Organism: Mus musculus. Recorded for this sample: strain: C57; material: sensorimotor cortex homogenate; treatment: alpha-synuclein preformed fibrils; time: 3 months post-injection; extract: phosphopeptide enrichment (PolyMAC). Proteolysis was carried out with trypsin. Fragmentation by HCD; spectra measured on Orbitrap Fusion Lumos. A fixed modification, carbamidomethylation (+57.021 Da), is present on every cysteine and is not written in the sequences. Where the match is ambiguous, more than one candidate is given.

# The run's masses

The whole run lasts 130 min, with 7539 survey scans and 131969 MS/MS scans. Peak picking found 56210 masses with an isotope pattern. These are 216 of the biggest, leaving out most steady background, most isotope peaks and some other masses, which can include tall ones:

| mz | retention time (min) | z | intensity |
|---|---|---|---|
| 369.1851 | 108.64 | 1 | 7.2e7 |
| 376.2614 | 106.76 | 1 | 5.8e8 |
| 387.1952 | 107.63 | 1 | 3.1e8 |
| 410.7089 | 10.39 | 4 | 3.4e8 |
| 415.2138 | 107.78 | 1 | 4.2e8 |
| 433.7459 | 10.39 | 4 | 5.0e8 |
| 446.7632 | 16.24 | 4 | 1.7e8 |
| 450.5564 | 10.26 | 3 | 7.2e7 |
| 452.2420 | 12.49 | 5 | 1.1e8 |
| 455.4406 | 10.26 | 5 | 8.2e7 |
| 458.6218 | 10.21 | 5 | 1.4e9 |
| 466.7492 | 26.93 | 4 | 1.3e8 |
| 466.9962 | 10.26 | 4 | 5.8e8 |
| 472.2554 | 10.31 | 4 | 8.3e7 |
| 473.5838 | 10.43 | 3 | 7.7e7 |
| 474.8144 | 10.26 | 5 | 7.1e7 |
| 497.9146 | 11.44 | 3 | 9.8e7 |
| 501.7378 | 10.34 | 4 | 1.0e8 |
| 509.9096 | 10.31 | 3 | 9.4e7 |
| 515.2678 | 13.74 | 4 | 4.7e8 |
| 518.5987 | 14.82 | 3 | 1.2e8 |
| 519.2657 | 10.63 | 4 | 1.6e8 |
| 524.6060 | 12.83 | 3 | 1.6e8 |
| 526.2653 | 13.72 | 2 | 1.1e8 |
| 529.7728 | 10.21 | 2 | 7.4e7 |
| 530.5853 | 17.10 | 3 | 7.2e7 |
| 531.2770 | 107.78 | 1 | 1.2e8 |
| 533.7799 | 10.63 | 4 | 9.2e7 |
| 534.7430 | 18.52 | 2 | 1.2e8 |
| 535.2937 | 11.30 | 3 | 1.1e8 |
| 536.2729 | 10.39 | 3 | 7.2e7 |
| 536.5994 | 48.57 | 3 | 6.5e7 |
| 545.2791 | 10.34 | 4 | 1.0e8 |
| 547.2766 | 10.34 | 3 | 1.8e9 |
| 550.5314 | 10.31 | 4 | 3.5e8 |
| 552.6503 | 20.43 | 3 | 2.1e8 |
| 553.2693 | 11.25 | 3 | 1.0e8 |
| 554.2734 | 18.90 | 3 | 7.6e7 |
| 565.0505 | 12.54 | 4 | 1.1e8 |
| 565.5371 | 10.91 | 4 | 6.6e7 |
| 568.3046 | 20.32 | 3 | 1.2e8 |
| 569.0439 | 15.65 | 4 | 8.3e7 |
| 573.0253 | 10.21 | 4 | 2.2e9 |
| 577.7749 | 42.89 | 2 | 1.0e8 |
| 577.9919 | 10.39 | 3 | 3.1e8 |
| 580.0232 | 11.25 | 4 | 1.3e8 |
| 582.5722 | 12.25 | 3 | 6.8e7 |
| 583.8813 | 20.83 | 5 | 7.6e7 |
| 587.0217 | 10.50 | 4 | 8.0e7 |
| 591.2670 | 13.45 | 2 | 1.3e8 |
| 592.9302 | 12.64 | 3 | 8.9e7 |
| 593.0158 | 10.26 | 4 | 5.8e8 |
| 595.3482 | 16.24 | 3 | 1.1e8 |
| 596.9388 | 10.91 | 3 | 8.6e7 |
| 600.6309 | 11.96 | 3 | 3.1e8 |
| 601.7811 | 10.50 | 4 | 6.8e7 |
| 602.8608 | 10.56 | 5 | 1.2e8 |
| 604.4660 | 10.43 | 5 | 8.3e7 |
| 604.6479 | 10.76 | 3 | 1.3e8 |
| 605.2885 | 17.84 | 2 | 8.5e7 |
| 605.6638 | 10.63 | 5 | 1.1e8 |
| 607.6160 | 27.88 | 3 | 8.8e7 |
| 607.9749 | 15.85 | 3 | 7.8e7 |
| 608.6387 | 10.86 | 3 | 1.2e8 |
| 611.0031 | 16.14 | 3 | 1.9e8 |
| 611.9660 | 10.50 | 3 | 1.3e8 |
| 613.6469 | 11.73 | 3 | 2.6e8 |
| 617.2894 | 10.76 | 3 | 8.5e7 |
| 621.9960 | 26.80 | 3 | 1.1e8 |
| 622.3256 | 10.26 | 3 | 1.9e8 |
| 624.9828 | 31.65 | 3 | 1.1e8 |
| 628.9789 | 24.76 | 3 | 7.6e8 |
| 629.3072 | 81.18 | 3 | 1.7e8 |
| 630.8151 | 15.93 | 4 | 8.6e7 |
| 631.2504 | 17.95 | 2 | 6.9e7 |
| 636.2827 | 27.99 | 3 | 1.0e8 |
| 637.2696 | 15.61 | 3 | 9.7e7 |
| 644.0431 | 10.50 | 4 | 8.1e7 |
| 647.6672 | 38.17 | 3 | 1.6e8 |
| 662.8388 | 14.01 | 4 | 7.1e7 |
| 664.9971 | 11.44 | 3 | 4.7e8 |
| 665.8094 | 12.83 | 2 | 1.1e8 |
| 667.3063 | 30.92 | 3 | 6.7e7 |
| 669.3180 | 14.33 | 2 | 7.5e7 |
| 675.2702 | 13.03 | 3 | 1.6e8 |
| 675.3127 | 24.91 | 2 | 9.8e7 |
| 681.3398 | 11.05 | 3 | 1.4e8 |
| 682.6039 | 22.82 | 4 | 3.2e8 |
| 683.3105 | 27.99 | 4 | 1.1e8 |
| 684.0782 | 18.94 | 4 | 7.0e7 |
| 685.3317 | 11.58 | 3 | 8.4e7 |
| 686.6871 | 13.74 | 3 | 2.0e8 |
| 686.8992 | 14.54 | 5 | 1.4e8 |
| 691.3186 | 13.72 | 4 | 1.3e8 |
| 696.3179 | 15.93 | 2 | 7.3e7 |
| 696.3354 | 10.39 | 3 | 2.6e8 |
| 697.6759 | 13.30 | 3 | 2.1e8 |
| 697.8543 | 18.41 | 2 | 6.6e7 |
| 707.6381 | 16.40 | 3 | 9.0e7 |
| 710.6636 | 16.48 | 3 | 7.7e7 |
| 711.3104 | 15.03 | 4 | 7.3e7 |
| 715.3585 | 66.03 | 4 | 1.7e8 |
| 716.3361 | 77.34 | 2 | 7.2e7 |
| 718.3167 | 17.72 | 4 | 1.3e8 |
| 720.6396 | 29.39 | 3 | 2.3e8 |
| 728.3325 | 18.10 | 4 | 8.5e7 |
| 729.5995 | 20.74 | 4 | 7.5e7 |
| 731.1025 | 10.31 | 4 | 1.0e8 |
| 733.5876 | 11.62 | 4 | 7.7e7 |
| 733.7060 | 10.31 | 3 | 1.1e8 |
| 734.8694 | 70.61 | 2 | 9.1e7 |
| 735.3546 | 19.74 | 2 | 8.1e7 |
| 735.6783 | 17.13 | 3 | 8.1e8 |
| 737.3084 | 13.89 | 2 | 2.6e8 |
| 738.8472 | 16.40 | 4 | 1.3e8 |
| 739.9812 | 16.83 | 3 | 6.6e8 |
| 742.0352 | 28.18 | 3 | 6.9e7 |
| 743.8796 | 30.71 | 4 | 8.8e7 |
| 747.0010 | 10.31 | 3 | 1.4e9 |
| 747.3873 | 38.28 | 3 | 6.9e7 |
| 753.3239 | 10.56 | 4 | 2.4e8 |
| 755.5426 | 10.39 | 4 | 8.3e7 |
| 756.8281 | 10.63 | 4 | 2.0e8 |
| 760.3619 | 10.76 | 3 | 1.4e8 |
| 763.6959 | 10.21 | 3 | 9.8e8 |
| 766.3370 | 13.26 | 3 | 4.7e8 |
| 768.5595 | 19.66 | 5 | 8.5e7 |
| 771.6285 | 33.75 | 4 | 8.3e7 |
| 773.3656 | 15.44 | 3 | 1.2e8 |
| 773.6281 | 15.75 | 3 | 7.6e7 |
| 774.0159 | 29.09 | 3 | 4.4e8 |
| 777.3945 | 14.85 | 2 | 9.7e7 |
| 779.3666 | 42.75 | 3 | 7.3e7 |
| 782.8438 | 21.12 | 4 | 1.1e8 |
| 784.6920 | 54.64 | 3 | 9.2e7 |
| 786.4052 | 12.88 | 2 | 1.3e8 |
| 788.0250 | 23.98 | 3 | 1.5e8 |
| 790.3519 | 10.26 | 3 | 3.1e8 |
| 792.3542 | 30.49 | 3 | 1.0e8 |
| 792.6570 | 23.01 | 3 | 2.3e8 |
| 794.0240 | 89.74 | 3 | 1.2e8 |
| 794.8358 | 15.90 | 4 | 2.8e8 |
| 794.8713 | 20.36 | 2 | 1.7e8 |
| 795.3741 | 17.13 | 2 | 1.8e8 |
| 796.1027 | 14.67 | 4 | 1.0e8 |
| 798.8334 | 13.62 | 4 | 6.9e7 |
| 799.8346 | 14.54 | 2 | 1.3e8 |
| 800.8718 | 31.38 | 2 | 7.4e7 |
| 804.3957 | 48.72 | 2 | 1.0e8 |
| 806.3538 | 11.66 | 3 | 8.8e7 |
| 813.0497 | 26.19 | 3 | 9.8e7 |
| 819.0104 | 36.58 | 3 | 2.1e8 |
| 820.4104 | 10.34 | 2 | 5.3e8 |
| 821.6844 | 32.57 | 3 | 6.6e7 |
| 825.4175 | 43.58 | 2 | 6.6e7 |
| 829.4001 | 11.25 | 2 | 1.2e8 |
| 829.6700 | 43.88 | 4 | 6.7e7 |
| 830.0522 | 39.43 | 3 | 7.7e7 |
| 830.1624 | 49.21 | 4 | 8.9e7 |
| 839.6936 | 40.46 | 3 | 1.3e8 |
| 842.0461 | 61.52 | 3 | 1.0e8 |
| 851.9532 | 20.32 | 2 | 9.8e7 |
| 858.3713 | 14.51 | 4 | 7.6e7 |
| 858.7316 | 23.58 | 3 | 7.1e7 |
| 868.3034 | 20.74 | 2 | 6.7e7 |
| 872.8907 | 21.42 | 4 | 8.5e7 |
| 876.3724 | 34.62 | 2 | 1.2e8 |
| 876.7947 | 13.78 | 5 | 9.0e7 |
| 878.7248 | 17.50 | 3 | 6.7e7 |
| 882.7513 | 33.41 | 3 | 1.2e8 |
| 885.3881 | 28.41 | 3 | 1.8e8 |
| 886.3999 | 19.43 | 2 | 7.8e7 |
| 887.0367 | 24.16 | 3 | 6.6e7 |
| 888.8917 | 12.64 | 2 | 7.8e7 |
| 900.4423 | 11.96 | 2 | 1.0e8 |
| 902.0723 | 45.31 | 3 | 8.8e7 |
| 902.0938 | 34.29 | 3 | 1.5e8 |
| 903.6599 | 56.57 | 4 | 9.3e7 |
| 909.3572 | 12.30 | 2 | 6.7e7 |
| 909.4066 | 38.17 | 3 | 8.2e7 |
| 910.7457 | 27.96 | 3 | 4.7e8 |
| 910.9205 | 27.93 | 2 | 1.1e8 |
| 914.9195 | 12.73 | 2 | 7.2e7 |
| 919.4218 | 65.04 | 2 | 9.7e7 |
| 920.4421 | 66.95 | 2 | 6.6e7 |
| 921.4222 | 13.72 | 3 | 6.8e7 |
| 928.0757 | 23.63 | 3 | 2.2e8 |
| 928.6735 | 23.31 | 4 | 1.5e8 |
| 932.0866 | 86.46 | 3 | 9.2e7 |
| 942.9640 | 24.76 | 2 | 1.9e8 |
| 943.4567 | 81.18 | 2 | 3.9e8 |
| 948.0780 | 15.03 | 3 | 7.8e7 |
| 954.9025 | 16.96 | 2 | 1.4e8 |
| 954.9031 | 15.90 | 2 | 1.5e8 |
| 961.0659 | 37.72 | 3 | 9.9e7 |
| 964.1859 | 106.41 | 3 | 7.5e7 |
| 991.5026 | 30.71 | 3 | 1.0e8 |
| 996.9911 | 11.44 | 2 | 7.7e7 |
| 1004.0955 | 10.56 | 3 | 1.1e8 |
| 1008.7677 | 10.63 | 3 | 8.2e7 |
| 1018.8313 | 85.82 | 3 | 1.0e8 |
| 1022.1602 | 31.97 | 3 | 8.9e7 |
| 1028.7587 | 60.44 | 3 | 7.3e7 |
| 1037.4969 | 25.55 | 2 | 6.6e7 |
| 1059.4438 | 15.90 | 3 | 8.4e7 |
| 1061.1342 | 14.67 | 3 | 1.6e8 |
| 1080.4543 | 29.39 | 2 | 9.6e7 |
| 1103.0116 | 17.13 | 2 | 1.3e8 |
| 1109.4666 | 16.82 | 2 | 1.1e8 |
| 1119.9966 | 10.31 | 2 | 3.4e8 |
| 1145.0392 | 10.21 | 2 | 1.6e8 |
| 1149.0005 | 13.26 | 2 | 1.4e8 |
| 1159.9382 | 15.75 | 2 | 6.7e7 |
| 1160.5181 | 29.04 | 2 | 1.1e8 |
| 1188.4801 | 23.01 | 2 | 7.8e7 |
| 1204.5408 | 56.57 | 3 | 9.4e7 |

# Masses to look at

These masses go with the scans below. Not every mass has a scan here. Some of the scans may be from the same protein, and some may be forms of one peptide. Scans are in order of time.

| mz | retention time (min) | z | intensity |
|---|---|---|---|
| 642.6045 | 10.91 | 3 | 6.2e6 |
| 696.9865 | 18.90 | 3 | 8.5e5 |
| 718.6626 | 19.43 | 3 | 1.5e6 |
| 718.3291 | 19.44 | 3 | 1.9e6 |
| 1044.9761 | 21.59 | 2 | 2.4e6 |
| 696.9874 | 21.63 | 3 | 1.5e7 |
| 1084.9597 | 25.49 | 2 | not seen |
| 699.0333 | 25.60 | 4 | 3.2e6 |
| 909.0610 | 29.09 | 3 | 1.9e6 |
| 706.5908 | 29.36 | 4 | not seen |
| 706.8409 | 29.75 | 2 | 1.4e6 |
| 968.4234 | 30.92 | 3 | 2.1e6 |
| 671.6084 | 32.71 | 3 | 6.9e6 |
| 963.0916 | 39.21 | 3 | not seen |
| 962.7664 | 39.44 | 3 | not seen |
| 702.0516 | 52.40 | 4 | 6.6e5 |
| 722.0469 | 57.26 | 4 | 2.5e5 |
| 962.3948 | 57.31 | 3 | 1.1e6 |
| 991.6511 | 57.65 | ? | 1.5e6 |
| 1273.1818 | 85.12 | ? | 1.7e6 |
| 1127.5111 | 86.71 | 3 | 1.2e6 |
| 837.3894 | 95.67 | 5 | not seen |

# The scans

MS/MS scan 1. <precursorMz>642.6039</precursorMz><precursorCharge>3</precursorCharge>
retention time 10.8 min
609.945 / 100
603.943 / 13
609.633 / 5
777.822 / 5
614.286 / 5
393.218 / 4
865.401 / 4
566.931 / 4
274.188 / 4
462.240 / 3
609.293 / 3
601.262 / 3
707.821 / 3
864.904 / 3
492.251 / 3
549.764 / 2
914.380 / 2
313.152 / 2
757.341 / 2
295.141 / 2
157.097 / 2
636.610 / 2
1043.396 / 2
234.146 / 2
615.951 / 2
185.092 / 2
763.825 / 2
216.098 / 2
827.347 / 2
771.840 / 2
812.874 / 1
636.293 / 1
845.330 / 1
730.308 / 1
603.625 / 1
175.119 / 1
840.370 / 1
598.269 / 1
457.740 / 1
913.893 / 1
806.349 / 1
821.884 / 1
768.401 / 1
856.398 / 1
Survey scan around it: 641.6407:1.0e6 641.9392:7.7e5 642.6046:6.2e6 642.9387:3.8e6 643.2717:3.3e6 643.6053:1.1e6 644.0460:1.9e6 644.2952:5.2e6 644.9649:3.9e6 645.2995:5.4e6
Peptide call: EREADEDS[+79.9663]EPEREVR 99%
Source protein: Ubiquitin carboxyl-terminal hydrolase 39 (Usp39, Q3TIX9)
Explained peaks: y(1) 175.119, y(2) 274.188, y(6)^2 393.218, y(7)^2 457.740, y(8)-H3PO4^2 492.251, y(9)-H3PO4^2 549.764, b(5) 601.262, p-H3PO4^3 609.945, y(10)-H3PO4^2 614.286, b(6) 730.308, y(6)-NH3 768.401, y(13)-H3PO4^2 771.840, b(13)-H3PO4^2 777.822, b(7) 845.330, b(9)-H3PO4 1043.396

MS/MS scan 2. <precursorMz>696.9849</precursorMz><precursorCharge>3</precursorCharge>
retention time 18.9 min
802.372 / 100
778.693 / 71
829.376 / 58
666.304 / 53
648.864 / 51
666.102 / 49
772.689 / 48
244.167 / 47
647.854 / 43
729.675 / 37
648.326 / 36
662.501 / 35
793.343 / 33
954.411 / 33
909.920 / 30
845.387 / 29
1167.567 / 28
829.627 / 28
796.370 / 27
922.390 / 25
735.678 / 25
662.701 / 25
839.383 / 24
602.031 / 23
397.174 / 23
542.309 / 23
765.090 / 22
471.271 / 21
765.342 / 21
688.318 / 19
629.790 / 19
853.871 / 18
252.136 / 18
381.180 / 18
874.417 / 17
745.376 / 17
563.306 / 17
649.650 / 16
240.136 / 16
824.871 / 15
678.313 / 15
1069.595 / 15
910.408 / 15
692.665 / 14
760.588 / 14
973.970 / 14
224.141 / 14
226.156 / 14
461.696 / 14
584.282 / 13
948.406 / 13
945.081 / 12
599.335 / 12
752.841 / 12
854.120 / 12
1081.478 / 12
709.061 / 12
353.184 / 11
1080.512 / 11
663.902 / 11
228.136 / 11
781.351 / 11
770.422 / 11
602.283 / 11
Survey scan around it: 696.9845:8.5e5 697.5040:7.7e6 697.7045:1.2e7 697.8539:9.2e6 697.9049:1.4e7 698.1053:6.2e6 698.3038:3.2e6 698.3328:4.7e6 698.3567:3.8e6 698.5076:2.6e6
Peptide call: RHSS[+79.9663]LPTESDEDIAPAQR 40%; or RHS[+79.9663]SLPTESDEDIAPAQR 25%; or RHSSLPTES[+79.9663]DEDIAPAQR 20%; or RHSSLPT[+79.9663]ESDEDIAPAQR 5%
The site of the modification is ambiguous.
Source protein: AP-3 complex subunit delta-1 (Ap3d1, O54774)
Explained peaks for the leading candidate: y(4) 471.271, y(5) 542.309, b(5)-H3PO4 563.306, y(12)^2 666.304, y(7) 770.422

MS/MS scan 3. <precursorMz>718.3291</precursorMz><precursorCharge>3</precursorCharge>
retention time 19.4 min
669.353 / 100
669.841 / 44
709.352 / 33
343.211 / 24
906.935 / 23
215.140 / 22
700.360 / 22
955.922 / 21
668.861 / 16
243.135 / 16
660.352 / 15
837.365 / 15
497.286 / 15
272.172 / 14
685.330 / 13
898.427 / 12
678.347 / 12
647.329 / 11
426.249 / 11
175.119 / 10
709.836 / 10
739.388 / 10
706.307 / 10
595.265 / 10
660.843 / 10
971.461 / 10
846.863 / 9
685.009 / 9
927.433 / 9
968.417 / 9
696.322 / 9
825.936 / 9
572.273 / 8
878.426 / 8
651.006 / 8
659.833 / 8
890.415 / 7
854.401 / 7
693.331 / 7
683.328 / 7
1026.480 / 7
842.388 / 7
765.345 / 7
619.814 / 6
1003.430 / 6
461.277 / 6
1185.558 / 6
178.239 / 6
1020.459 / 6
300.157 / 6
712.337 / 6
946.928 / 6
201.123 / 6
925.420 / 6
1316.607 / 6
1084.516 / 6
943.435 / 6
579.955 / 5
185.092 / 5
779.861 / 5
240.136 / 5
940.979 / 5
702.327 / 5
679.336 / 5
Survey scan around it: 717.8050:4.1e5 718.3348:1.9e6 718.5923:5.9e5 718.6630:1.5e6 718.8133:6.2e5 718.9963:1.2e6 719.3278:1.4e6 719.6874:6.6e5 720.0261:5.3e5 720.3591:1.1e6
Peptide call: IEGPAEKETETMNQAT[+79.9663]PAR 99%
Source protein: Isoform 2 of Calcium-dependent secretion activator 2 (Cadps2, Q8BYR5-2) (or a close relative)
Explained peaks: y(1) 175.119, a(2) 215.140, b(2) 243.135, b(3) 300.157, y(3) 343.211, y(4)-H3PO4 426.249, y(5)-H3PO4 497.286, y(5) 595.265, y(7)-H3PO4 739.388, b(14)^2 779.861, y(7) 837.365, y(16)-H3PO4^2 878.426, y(17)-H3PO4^2 906.935, y(17)-H2O^2 946.928, y(17)^2 955.922, y(8) 968.417, y(18)^2 1020.459, b(10) 1084.516, b(11) 1185.558, b(12) 1316.607

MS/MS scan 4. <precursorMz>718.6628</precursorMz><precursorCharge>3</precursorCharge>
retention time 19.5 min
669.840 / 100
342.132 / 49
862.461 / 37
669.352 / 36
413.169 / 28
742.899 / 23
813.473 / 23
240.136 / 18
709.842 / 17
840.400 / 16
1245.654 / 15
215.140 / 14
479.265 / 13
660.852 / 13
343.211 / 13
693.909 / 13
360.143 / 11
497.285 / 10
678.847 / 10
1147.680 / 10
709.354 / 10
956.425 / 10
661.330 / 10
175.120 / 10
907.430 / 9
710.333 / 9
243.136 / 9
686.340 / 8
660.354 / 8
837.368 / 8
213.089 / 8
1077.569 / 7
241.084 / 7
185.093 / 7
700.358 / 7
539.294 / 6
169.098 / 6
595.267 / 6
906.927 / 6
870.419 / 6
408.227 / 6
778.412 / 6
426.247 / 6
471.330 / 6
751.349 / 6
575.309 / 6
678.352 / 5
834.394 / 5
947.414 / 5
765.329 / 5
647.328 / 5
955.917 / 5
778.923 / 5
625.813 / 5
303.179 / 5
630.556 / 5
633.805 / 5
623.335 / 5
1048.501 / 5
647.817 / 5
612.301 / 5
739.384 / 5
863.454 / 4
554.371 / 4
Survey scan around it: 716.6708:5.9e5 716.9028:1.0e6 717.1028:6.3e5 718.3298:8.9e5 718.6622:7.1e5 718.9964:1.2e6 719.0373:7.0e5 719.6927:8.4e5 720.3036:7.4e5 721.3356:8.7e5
Peptide call: IEGPAEKETETMNQAT[+79.9663]PAR as its M+1 isotope 90%
Source protein: Isoform 2 of Calcium-dependent secretion activator 2 (Cadps2, Q8BYR5-2) (or a close relative)
Explained peaks: y(1) 175.120, a(2) 215.140, b(2) 243.136, y(3) 343.211, y(4)-H3PO4 426.247, y(5)-H3PO4 497.285, y(5) 595.267, y(7)-H3PO4 739.384, y(7) 837.368, y(17)-NH3^2 947.414, y(17)^2 955.917, y(17)^2 M+1 956.425

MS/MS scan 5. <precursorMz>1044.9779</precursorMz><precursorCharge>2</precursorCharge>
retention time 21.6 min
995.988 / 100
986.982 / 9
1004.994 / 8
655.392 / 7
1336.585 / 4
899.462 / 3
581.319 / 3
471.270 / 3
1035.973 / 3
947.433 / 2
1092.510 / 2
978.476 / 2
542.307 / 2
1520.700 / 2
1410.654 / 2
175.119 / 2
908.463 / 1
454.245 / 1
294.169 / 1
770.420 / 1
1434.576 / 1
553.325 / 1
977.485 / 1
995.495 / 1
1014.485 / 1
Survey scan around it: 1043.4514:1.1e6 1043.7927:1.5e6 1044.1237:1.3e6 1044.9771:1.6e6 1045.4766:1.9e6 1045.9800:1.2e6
Peptide call: RHSSLPTES[+79.9663]DEDIAPAQR 98%
Source protein: AP-3 complex subunit delta-1 (Ap3d1, O54774)
Explained peaks: y(1) 175.119, b(2) 294.169, y(4)-NH3 454.245, y(4) 471.270, y(5) 542.307, a(5) 553.325, b(5) 581.319, y(6) 655.392, y(7) 770.420, y(8) 899.462, b(8) 908.463, b(9)-H3PO4 977.485, p-H3PO4^2 995.988, y(9) 1014.485, p-H2O^2 1035.973, b(10)-H3PO4 1092.510, b(12)-H3PO4 1336.585, y(13)-H3PO4 1410.654, b(14)-H3PO4 1520.700

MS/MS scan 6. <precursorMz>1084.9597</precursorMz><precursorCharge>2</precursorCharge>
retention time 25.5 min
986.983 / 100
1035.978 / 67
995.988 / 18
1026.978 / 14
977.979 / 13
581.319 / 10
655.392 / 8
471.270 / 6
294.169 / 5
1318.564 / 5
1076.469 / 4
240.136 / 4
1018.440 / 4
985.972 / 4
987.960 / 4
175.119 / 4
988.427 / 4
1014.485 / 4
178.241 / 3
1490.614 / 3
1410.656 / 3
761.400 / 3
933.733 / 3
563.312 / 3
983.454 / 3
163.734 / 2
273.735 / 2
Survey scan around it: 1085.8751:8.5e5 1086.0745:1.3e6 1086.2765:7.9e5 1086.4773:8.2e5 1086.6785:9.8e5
Peptide call: RHS[+79.9663]SLPTES[+79.9663]DEDIAPAQR 35%; or RHSS[+79.9663]LPTES[+79.9663]DEDIAPAQR 30%; or RHSSLPT[+79.9663]ES[+79.9663]DEDIAPAQR 20%
The site of the modification is ambiguous.
Source protein: AP-3 complex subunit delta-1 (Ap3d1, O54774)
Explained peaks for the leading candidate: y(1) 175.119, internal APA 240.136, b(2) 294.169, y(4) 471.270, b(5)-H3PO4 563.312, y(6) 655.392, b(8) 988.427, y(9) 1014.485, p-H3PO4^2 1035.978, y(13)-H3PO4 1410.656, y(13)-H2O 1490.614

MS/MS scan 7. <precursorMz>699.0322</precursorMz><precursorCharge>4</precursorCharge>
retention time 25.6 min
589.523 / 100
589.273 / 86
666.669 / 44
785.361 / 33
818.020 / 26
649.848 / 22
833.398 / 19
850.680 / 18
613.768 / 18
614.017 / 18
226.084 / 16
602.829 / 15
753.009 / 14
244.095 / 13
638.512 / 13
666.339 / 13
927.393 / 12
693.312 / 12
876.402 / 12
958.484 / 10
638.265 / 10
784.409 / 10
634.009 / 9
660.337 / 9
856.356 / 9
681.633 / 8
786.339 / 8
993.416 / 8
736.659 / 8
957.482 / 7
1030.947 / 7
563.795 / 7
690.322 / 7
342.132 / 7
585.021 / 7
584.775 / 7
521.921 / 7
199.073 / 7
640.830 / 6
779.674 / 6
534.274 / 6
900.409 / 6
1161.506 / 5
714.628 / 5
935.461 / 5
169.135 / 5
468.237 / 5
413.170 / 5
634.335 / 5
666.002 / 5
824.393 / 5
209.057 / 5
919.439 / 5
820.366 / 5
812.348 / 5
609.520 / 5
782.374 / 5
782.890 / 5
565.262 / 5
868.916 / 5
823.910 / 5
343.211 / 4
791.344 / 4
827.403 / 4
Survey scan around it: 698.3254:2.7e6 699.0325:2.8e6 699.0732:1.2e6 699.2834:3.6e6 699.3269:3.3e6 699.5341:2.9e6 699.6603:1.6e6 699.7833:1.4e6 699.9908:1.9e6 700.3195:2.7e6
Peptide call: ENPPVEDS[+79.9663]S[+79.9663]DEDDKRNPGNLYDK 60%; or something else 40%
Source protein: Dolichyl-diphosphooligosaccharide--protein glycosyltransferase subunit STT3B (Stt3b, Q3TDQ1), if the peptide is right
Explained peaks: b(2)-H2O 226.084, b(2) 244.095, y(13)^3 521.921, y(10)^2 602.829, y(21)^4 638.265, y(21)^4 M+1 638.512, y(11)^2 660.337, y(13)^2 782.374, y(21)^3 850.680

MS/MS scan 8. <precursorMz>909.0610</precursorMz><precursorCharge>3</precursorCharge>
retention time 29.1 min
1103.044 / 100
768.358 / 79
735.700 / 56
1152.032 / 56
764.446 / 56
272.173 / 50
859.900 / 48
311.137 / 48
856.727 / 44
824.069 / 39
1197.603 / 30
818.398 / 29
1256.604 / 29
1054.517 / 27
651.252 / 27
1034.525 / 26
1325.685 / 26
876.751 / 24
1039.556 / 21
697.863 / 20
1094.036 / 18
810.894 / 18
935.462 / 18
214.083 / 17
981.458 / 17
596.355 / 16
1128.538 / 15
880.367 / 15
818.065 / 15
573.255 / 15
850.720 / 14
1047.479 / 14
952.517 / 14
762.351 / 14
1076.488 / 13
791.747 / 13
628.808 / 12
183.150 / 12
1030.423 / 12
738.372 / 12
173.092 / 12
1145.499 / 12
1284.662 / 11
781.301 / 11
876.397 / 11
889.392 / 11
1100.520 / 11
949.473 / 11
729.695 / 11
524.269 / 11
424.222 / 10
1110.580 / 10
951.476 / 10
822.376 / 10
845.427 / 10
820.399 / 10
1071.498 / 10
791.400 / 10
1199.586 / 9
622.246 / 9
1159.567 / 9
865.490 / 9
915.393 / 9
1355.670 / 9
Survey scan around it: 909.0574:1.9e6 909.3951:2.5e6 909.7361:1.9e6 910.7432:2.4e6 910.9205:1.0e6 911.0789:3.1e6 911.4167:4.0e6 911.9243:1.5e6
Peptide call: NHDSS[+79.9663]QPTT[+79.9663]PSQSSASSTPAPNLPR as its M+1 isotope 30%; or NHDS[+79.9663]SQPTT[+79.9663]PSQSSASSTPAPNLPR as its M+1 isotope 10%; or NHDSS[+79.9663]QPTTPS[+79.9663]QSSASSTPAPNLPR as its M+1 isotope 10%; or NHDSS[+79.9663]QPT[+79.9663]TPSQSSASSTPAPNLPR as its M+1 isotope 10%; or something else 40%
The site of the modification is ambiguous.
Source protein: Multivesicular body subunit 12B (Mvb12b, Q6KAU4), if the peptide is right
Explained peaks for the leading candidate: y(2) 272.173, y(5) 596.355, b(6)-H3PO4 651.252, y(14)-H2O^2 697.863, y(7) 764.446, y(8) 865.490, y(9) 952.517, y(10) 1039.556, y(11) 1110.580, y(12) 1197.603, y(13) 1284.662

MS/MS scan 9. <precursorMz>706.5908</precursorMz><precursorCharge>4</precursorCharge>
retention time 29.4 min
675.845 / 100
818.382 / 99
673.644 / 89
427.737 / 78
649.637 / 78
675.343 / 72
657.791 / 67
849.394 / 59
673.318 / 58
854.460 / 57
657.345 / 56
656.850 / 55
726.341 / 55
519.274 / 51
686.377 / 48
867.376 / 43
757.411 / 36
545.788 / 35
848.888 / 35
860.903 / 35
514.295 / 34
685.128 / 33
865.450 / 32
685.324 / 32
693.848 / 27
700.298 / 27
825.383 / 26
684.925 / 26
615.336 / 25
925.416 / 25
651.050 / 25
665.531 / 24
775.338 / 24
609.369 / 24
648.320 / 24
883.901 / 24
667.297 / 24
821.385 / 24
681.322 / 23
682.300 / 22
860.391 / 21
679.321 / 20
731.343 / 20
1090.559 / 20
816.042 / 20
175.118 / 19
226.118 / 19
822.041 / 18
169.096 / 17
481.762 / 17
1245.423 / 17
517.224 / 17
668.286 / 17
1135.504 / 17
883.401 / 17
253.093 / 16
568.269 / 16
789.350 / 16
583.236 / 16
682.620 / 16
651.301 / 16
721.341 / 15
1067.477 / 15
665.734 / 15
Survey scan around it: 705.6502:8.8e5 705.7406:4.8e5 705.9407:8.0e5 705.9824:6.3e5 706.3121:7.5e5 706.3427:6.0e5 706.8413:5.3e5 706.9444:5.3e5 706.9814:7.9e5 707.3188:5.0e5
Peptide call: GLHKQPGFPQPSPSDDPSLS[+79.9663]PRQDR 40%; or GLHKQPGFPQPSPSDDPS[+79.9663]LSPRQDR 20%; or something else 40%
The site of the modification is ambiguous.
Source protein: Protein phosphatase 1 regulatory subunit 14A (Ppp1r14a, Q91VC7), if the peptide is right
Explained peaks for the leading candidate: y(1) 175.118, b(9)^2 481.762, y(13)^3 517.224, y(9)-H3PO4^2 519.274, b(10)^2 545.788, y(9)^2 568.269, y(13)-H3PO4^2 726.341, y(13)^2 775.338, y(15)-H3PO4^2 818.382, y(15)^2 867.376, b(10) 1090.559, y(9) 1135.504

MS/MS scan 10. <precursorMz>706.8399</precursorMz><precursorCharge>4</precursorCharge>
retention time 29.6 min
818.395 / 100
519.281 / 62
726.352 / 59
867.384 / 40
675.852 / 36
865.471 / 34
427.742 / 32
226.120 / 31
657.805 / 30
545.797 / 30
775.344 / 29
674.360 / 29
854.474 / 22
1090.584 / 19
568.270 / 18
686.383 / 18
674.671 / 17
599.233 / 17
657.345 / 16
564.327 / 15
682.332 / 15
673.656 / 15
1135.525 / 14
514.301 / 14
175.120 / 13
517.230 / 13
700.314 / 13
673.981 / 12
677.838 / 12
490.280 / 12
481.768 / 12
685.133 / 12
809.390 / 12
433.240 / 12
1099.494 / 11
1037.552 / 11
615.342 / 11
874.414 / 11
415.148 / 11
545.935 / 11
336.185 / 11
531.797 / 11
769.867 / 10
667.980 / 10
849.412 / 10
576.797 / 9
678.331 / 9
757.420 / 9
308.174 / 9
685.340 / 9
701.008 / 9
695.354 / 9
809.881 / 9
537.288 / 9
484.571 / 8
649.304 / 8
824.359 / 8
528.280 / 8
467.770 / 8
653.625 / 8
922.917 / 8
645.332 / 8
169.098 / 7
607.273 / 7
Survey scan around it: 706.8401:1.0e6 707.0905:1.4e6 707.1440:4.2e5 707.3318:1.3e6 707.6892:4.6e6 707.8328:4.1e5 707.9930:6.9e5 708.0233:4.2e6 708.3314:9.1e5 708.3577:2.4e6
Peptide call: GLHKQPGFPQPSPSDDPSLS[+79.9663]PRQDR as its M+1 isotope 70%; or GLHKQPGFPQPSPSDDPS[+79.9663]LSPRQDR as its M+1 isotope 20%
The site of the modification is ambiguous.
Source protein: Protein phosphatase 1 regulatory subunit 14A (Ppp1r14a, Q91VC7)
Explained peaks for the leading candidate: y(1) 175.120, internal QP 226.120, b(3) 308.174, y(5)^2 336.185, internal PSDD 415.148, b(8)^2 433.240, b(9)^2 481.768, y(13)^3 517.230, y(9)-H3PO4^2 519.281, b(10)-NH3^2 537.288, b(10)^2 545.797, b(5) 564.327, y(9)^2 568.270, y(10)-H3PO4^2 576.797, internal PSPSDD 599.233, y(17)^3 653.625, y(13)-H3PO4^2 726.352, y(14)-H3PO4^2 769.867, y(13)^2 775.344, y(15)-H3PO4^2 818.395, b(8) 865.471, y(15)^2 867.384, y(9)-H3PO4 1037.552, b(10) 1090.584, y(9) 1135.525

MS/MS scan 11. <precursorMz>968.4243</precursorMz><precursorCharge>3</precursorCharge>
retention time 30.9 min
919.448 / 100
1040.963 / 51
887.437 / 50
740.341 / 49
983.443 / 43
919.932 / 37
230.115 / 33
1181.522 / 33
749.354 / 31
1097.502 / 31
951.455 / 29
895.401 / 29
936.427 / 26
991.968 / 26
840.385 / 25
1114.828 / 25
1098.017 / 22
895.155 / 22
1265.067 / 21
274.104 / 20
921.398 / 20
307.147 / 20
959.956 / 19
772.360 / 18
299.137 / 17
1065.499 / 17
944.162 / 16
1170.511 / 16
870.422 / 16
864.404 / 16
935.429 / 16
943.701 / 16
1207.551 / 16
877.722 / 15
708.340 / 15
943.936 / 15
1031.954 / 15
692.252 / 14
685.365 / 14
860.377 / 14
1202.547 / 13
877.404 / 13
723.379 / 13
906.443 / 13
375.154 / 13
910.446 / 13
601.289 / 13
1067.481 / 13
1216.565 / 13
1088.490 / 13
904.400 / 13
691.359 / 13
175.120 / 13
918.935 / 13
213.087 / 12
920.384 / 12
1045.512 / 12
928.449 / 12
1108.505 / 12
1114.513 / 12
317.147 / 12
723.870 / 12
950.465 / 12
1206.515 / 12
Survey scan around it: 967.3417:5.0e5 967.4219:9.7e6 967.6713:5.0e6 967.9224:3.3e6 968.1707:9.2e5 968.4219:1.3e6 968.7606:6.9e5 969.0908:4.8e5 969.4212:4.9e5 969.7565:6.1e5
Peptide call: SGETN[+0.9840]GYLDGTQAEPAAGPRT[+79.9663]PETAM[+15.9949]GK 90%
Source protein: Neutral amino acid transporter A (Slc1a4, O35874)
Explained peaks: b(3) 274.104, b(4) 375.154, y(14)-H3PO4^2 691.359, b(7)-H2O 692.252, y(14)-CH4SO^2 708.340, y(14)^2 740.341, y(7) 749.354, y(16)^2 840.385, y(17)-H2O^2 895.401, y(17)^2 904.400, b(9)-H2O 920.384, y(19)^2 983.443, y(20)-H3PO4^2 991.968, y(20)-H2O^2 1031.954, y(20)^2 1040.963, y(21)-CH4SO^2 1065.499, y(21)-H2O^2 1088.490, y(21)^2 1097.502, y(22)-NH3^2 1170.511, b(12)-H2O 1206.515, y(23)^2 1207.551, y(24)^2 1265.067

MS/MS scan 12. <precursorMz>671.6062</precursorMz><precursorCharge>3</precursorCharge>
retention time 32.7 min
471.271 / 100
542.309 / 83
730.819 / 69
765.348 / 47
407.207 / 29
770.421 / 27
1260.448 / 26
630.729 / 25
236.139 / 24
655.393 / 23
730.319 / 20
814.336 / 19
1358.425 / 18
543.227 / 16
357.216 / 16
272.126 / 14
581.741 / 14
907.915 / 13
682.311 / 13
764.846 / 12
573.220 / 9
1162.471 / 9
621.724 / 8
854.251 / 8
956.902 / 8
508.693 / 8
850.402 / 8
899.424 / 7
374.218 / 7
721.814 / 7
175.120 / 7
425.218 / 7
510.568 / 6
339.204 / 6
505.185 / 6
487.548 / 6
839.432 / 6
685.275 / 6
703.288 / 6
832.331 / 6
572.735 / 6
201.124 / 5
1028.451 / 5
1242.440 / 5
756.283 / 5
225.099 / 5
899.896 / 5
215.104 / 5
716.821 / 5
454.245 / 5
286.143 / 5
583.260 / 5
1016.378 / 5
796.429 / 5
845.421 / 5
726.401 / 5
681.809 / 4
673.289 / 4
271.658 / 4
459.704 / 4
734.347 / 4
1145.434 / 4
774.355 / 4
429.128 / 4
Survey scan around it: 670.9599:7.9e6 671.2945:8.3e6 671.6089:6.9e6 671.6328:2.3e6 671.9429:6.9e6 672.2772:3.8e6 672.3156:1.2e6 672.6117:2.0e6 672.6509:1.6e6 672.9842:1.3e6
Compared with scan 5, this peptide measures about 76.14 Da lighter. The peaks in common include that scan's y(1), y(4), y(5), y(6) and y(7). Shifted by that mass: scan 5's b(5) to 505.185 (b(4) here), b(8) to 832.331 (b(7) here).
Peptide call: HSS[+79.9663]LPTES[+79.9663]DEDIAPAQR 75%; or HSSLPT[+79.9663]ES[+79.9663]DEDIAPAQR 15%; or HS[+79.9663]SLPTES[+79.9663]DEDIAPAQR 5%
The site of the modification is ambiguous.
Source protein: AP-3 complex subunit delta-1 (Ap3d1, O54774)
Explained peaks for the leading candidate: y(1) 175.120, b(2) 225.099, y(4)^2 236.139, y(5)^2 271.658, y(3) 374.218, b(4)-H3PO4 407.207, y(4)-NH3 454.245, y(4) 471.271, b(4) 505.185, b(9)-H3PO4^2 508.693, y(5) 542.309, b(10)-H3PO4^2 573.220, b(11)-H3PO4^2 630.729, y(6) 655.393, b(6)-H2O 685.275, b(6) 703.288, b(7)-H3PO4 734.347, y(7) 770.421, b(7) 832.331, b(9)-H3PO4 1016.378, b(10)-H3PO4 1145.434, b(11)-H3PO4 1260.448, b(11) 1358.425

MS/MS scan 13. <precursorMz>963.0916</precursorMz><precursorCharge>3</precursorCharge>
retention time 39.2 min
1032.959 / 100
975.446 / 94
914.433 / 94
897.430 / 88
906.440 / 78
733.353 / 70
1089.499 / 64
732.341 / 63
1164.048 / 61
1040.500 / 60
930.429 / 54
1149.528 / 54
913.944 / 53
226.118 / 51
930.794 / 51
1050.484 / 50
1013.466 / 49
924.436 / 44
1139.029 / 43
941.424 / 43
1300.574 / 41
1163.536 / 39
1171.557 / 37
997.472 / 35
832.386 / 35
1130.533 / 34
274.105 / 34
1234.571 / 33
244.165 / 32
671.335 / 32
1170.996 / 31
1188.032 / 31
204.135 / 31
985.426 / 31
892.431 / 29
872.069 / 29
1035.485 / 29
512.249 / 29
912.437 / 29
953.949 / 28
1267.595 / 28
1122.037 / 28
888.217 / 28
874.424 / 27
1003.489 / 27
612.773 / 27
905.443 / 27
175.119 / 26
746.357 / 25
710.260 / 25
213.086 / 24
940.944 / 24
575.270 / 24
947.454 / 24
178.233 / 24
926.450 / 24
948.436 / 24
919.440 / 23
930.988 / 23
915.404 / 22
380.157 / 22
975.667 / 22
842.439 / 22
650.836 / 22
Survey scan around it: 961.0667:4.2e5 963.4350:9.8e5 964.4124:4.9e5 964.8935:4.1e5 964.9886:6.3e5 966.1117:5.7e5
Against scan 11, the neutral mass is about 16.00 Da lighter. Recurring here: scan 11's b(3). Shifted by that mass, divided by the ion's charge: scan 11's y(7) to 733.353, y(14)^2 to 732.341, y(16)^2 to 832.386, y(19)^2 to 975.446, y(20)^2 to 1032.959.
Peptide call: SGETN[+0.9840]GYLDGTQAEPAAGPRT[+79.9663]PETAMGK 90%
Source protein: Neutral amino acid transporter A (Slc1a4, O35874)
Explained peaks: y(2) 204.135, internal AGP 226.118, b(3) 274.105, y(10)-H2O^2 575.270, y(11)^2 612.773, b(7) 710.260, y(14)^2 732.341, y(7) 733.353, y(16)^2 832.386, y(19)-H3PO4^2 926.450, p-H3PO4^3 930.429, y(19)^2 975.446, y(20)^2 1032.959, y(21)-H3PO4^2 1040.500, y(21)^2 1089.499, y(22)-H3PO4^2 1122.037, y(10)-H2O 1149.528

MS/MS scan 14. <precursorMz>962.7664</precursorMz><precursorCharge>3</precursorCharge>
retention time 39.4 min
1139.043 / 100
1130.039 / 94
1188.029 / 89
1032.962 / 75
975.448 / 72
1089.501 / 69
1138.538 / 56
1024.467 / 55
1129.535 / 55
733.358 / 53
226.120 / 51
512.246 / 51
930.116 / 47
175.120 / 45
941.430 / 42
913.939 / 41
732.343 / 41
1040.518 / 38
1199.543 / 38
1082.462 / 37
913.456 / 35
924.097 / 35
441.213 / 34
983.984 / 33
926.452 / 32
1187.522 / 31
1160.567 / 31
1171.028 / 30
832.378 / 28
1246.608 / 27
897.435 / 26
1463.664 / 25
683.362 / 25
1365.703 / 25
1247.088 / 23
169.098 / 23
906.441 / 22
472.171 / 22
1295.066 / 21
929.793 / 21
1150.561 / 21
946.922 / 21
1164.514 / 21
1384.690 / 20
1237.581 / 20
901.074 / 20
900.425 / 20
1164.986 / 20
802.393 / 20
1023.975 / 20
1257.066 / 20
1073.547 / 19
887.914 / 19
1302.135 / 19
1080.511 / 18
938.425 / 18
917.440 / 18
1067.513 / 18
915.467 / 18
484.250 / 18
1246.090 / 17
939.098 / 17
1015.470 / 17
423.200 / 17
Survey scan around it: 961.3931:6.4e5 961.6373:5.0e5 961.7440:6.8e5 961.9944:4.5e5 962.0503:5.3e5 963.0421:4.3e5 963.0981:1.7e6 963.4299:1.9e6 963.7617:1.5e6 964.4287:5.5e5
Relative to scan 13, the neutral mass is about 0.98 Da lighter. Shared peaks include that scan's y(7), y(14)^2, y(16)^2, y(19)^2, y(20)^2 and y(21)^2.
Peptide call: SGETNGYLDGTQAEPAAGPRT[+79.9663]PETAMGK 85%; or SGETNGYLDGTQAEPAAGPRTPET[+79.9663]AMGK 5%
The site of the modification is ambiguous.
Source protein: Neutral amino acid transporter A (Slc1a4, O35874)
Explained peaks for the leading candidate: internal AGP 226.120, b(5)-NH3 472.171, y(14)-H3PO4^2 683.362, y(14)^2 732.343, y(7) 733.358, y(16)^2 832.378, y(19)-H3PO4^2 926.452, p-H3PO4^3 930.116, y(18)-NH3^2 938.425, y(18)^2 946.922, y(19)^2 975.448, y(20)-H3PO4^2 983.984, y(20)^2 1032.962, y(21)-H3PO4^2 1040.518, y(21)-H2O^2 1080.511, y(21)^2 1089.501, y(23)-H3PO4^2 1150.561, y(22)^2 1171.028, y(23)^2 1199.543, y(14)-H3PO4 1365.703, y(14) 1463.664

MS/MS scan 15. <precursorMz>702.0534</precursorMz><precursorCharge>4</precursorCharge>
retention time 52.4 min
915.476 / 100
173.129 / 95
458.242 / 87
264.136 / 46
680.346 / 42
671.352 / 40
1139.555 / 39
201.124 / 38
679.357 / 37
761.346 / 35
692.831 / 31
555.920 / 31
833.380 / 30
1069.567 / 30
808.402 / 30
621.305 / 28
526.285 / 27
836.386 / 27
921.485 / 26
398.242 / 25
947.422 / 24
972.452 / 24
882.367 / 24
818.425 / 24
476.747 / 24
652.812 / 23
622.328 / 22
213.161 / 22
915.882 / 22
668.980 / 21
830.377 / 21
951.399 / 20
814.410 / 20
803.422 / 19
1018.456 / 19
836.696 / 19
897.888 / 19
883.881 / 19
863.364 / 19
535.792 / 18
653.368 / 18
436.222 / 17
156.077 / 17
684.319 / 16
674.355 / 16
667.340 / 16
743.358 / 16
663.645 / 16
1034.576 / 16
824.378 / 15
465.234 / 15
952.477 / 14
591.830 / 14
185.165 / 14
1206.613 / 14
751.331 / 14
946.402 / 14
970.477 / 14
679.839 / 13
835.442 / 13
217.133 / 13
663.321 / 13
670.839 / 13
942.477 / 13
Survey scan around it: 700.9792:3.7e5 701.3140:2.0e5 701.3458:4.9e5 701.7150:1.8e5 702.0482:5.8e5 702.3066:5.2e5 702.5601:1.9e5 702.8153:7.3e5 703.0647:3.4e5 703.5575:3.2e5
Peptide call: SLLSHEFQDET[+79.9663]DTEEETLYSSKH 45%; or SLLSHEFQDETDT[+79.9663]EEETLYSSKH 40%; or something else 15%
The site of the modification is ambiguous.
Source protein: Carboxypeptidase D (Cpd, O89001)
Explained peaks for the leading candidate: y(1) 156.077, a(2) 173.129, b(2) 201.124, y(4) 458.242, y(5) 621.305, b(6) 667.340, y(13)-H3PO4^2 761.346, b(7) 814.410, y(7)-NH3 818.425, y(7) 835.442, b(8) 942.477, y(16)-H3PO4^2 947.422

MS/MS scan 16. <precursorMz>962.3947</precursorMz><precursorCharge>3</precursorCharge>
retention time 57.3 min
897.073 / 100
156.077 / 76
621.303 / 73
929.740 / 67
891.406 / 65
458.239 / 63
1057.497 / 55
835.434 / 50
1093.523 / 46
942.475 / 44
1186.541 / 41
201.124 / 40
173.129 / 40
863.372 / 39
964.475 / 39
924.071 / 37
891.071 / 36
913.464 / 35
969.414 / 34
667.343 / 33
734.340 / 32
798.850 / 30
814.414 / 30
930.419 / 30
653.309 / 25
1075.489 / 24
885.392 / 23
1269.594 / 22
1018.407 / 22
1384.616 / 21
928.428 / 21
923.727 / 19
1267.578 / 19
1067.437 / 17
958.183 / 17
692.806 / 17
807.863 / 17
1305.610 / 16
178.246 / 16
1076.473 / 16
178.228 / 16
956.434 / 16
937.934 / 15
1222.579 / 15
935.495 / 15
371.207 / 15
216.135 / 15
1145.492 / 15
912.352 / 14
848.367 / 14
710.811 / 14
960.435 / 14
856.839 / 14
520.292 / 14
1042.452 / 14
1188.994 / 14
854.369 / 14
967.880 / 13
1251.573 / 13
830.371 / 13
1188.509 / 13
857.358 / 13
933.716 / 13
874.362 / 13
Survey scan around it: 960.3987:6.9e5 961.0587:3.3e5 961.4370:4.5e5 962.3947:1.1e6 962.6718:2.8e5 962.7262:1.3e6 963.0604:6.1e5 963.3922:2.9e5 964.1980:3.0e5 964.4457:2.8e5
Peptide call: SLLSHEFQDET[+79.9663]DT[+79.9663]EEETLYSSKH 99%
Source protein: Carboxypeptidase D (Cpd, O89001)
Explained peaks: y(1) 156.077, a(2) 173.129, b(2) 201.124, internal SK 216.135, y(3) 371.207, y(4) 458.239, b(5)-H2O 520.292, y(5) 621.303, y(11)-H3PO4^2 653.309, b(6) 667.343, b(12)-H3PO4^2 692.806, y(12)-H3PO4^2 710.811, b(7) 814.414, y(7) 835.434, b(15)-H3PO4^2 912.352, p-H3PO4^3 929.740, b(8) 942.475, y(8) 964.475, b(9) 1057.497, y(9) 1093.523, b(10) 1186.541, y(10) 1222.579, b(11)-H3PO4 1269.594, y(11)-H3PO4 1305.610, b(12)-H3PO4 1384.616

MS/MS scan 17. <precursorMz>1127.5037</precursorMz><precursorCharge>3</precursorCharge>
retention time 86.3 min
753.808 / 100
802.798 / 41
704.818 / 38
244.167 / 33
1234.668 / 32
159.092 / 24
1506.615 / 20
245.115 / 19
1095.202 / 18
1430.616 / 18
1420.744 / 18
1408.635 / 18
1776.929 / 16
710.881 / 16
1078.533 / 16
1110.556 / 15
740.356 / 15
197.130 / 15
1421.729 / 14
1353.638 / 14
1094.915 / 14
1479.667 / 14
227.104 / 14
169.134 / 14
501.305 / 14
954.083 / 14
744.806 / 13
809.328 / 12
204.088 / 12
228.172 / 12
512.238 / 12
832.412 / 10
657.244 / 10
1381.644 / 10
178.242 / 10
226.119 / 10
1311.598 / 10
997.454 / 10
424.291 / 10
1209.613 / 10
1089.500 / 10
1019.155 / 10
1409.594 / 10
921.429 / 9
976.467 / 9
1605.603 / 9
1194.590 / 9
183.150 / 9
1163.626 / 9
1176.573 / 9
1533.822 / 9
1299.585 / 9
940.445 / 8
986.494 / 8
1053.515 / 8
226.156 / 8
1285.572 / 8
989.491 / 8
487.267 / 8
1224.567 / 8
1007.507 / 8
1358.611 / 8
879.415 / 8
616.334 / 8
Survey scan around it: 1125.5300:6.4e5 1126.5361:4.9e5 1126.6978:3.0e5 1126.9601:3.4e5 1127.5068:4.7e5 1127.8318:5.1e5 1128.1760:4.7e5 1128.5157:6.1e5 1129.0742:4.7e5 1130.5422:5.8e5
Peptide call: KVPVPEGLDLDAWINEPPS[+79.9663]DS[+79.9663]ESEDEKPK 80%; or something else 20%
Source protein: AP-3 complex subunit delta-1 (Ap3d1, O54774), if the peptide is right
Explained peaks: imm W 159.092, internal VP-CO 169.134, internal VP 197.130, y(2)-H2O 226.156, internal PE 227.104, b(2) 228.172, y(2) 244.167, b(4) 424.291, y(4) 501.305, internal PEGLD 512.238, y(5) 616.334, b(13)^2 710.881, y(13)-H3PO4^2 753.808, y(13)^2 802.798, y(7) 832.412, b(11) 1163.626, b(12) 1234.668, b(13) 1420.744, y(26)-H3PO4^2 1479.667, y(13)-H3PO4 1506.615, b(14) 1533.822, b(16) 1776.929

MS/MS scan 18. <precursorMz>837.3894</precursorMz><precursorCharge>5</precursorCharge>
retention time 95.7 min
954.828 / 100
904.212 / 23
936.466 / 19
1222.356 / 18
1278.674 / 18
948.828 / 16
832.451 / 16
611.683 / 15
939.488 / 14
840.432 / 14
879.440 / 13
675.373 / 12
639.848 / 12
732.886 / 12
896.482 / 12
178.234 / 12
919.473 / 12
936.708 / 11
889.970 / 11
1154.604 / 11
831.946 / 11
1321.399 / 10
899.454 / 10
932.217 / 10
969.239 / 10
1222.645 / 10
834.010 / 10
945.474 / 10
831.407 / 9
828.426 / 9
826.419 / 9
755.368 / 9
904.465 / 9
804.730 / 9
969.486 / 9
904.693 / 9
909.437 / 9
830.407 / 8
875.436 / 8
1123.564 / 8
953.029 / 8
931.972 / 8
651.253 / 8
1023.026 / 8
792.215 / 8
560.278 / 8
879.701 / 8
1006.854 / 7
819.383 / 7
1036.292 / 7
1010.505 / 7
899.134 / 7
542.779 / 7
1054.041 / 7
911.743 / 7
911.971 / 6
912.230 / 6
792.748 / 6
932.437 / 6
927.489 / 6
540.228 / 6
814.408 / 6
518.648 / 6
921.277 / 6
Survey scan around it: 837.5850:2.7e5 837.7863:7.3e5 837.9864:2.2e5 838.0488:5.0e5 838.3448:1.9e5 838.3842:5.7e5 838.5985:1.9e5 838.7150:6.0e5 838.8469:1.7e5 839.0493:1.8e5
Peptide call: GGHS[+79.9663]DEEEDEGVPASYHTVSLQVSQDLLDLMHTLHTR 90%
Source protein: Golgi-specific brefeldin A-resistance guanine nucleotide exchange factor 1 (Gbf1, Q6DFZ1)
Explained peaks: b(9)^2 518.648, b(11)^2 611.683, y(11)^2 675.373, y(12)^2 732.886, b(7) 792.215, y(14)^2 840.432, y(15)^2 889.970, b(8) 921.277, y(16)-NH3^2 945.474, y(25)^3 954.828, y(27)^3 1006.854, b(9) 1036.292, y(18)^2 1054.041, y(9) 1123.564, b(11) 1222.356, y(21)^2 1222.645

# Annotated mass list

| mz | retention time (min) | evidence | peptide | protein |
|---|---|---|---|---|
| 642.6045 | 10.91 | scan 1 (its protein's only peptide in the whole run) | EREADEDS[+79.9663]EPEREVR | Usp39 (rests on one peptide) |
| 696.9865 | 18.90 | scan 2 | RHSS[+79.9663]LPTESDEDIAPAQR (site uncertain) | Ap3d1 |
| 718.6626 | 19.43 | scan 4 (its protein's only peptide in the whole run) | IEGPAEKETETMNQAT[+79.9663]PAR as its M+1 isotope | Cadps2 (or a close relative) (rests on one peptide) |
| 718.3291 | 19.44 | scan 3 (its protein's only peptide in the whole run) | IEGPAEKETETMNQAT[+79.9663]PAR | Cadps2 (or a close relative) (rests on one peptide) |
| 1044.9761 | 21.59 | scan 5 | RHSSLPTES[+79.9663]DEDIAPAQR | Ap3d1 |
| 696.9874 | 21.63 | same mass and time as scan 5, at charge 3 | RHSSLPTES[+79.9663]DEDIAPAQR | Ap3d1 |
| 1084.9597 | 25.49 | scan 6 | RHS[+79.9663]SLPTES[+79.9663]DEDIAPAQR (site uncertain) | Ap3d1 |
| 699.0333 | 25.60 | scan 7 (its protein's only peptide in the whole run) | ENPPVEDS[+79.9663]S[+79.9663]DEDDKRNPGNLYDK (uncertain) | Stt3b, if the peptide is right (rests on one peptide) |
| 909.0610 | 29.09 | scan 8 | NHDSS[+79.9663]QPTT[+79.9663]PSQSSASSTPAPNLPR as its M+1 isotope (only a guess) | Mvb12b, if the peptide is right |
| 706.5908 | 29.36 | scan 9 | GLHKQPGFPQPSPSDDPSLS[+79.9663]PRQDR (only a guess) | Ppp1r14a, if the peptide is right |
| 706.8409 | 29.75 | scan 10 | GLHKQPGFPQPSPSDDPSLS[+79.9663]PRQDR as its M+1 isotope (site uncertain) | Ppp1r14a |
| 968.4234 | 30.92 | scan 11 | SGETN[+0.9840]GYLDGTQAEPAAGPRT[+79.9663]PETAM[+15.9949]GK | Slc1a4 |
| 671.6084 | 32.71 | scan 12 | HSS[+79.9663]LPTES[+79.9663]DEDIAPAQR (site uncertain) | Ap3d1 |
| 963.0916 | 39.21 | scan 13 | SGETN[+0.9840]GYLDGTQAEPAAGPRT[+79.9663]PETAMGK | Slc1a4 |
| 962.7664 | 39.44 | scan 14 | SGETNGYLDGTQAEPAAGPRT[+79.9663]PETAMGK (site uncertain) | Slc1a4 |
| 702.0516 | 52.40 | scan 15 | SLLSHEFQDET[+79.9663]DTEEETLYSSKH (site uncertain) | Cpd |
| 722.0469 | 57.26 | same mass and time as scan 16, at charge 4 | SLLSHEFQDET[+79.9663]DT[+79.9663]EEETLYSSKH | Cpd |
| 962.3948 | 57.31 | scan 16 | SLLSHEFQDET[+79.9663]DT[+79.9663]EEETLYSSKH | Cpd |
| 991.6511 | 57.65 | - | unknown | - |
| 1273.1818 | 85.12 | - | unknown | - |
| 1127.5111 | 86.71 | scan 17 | KVPVPEGLDLDAWINEPPS[+79.9663]DS[+79.9663]ESEDEKPK (uncertain) | Ap3d1, if the peptide is right |
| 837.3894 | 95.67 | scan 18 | GGHS[+79.9663]DEEEDEGVPASYHTVSLQVSQDLLDLMHTLHTR | Gbf1 |

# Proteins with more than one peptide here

- Scans 2, 5, 6 and 12: 2 peptides of AP-3 complex subunit delta-1 (Ap3d1, O54774). These scans cover residues 752-769 of its 1199 residues. Scan 17 may belong here too.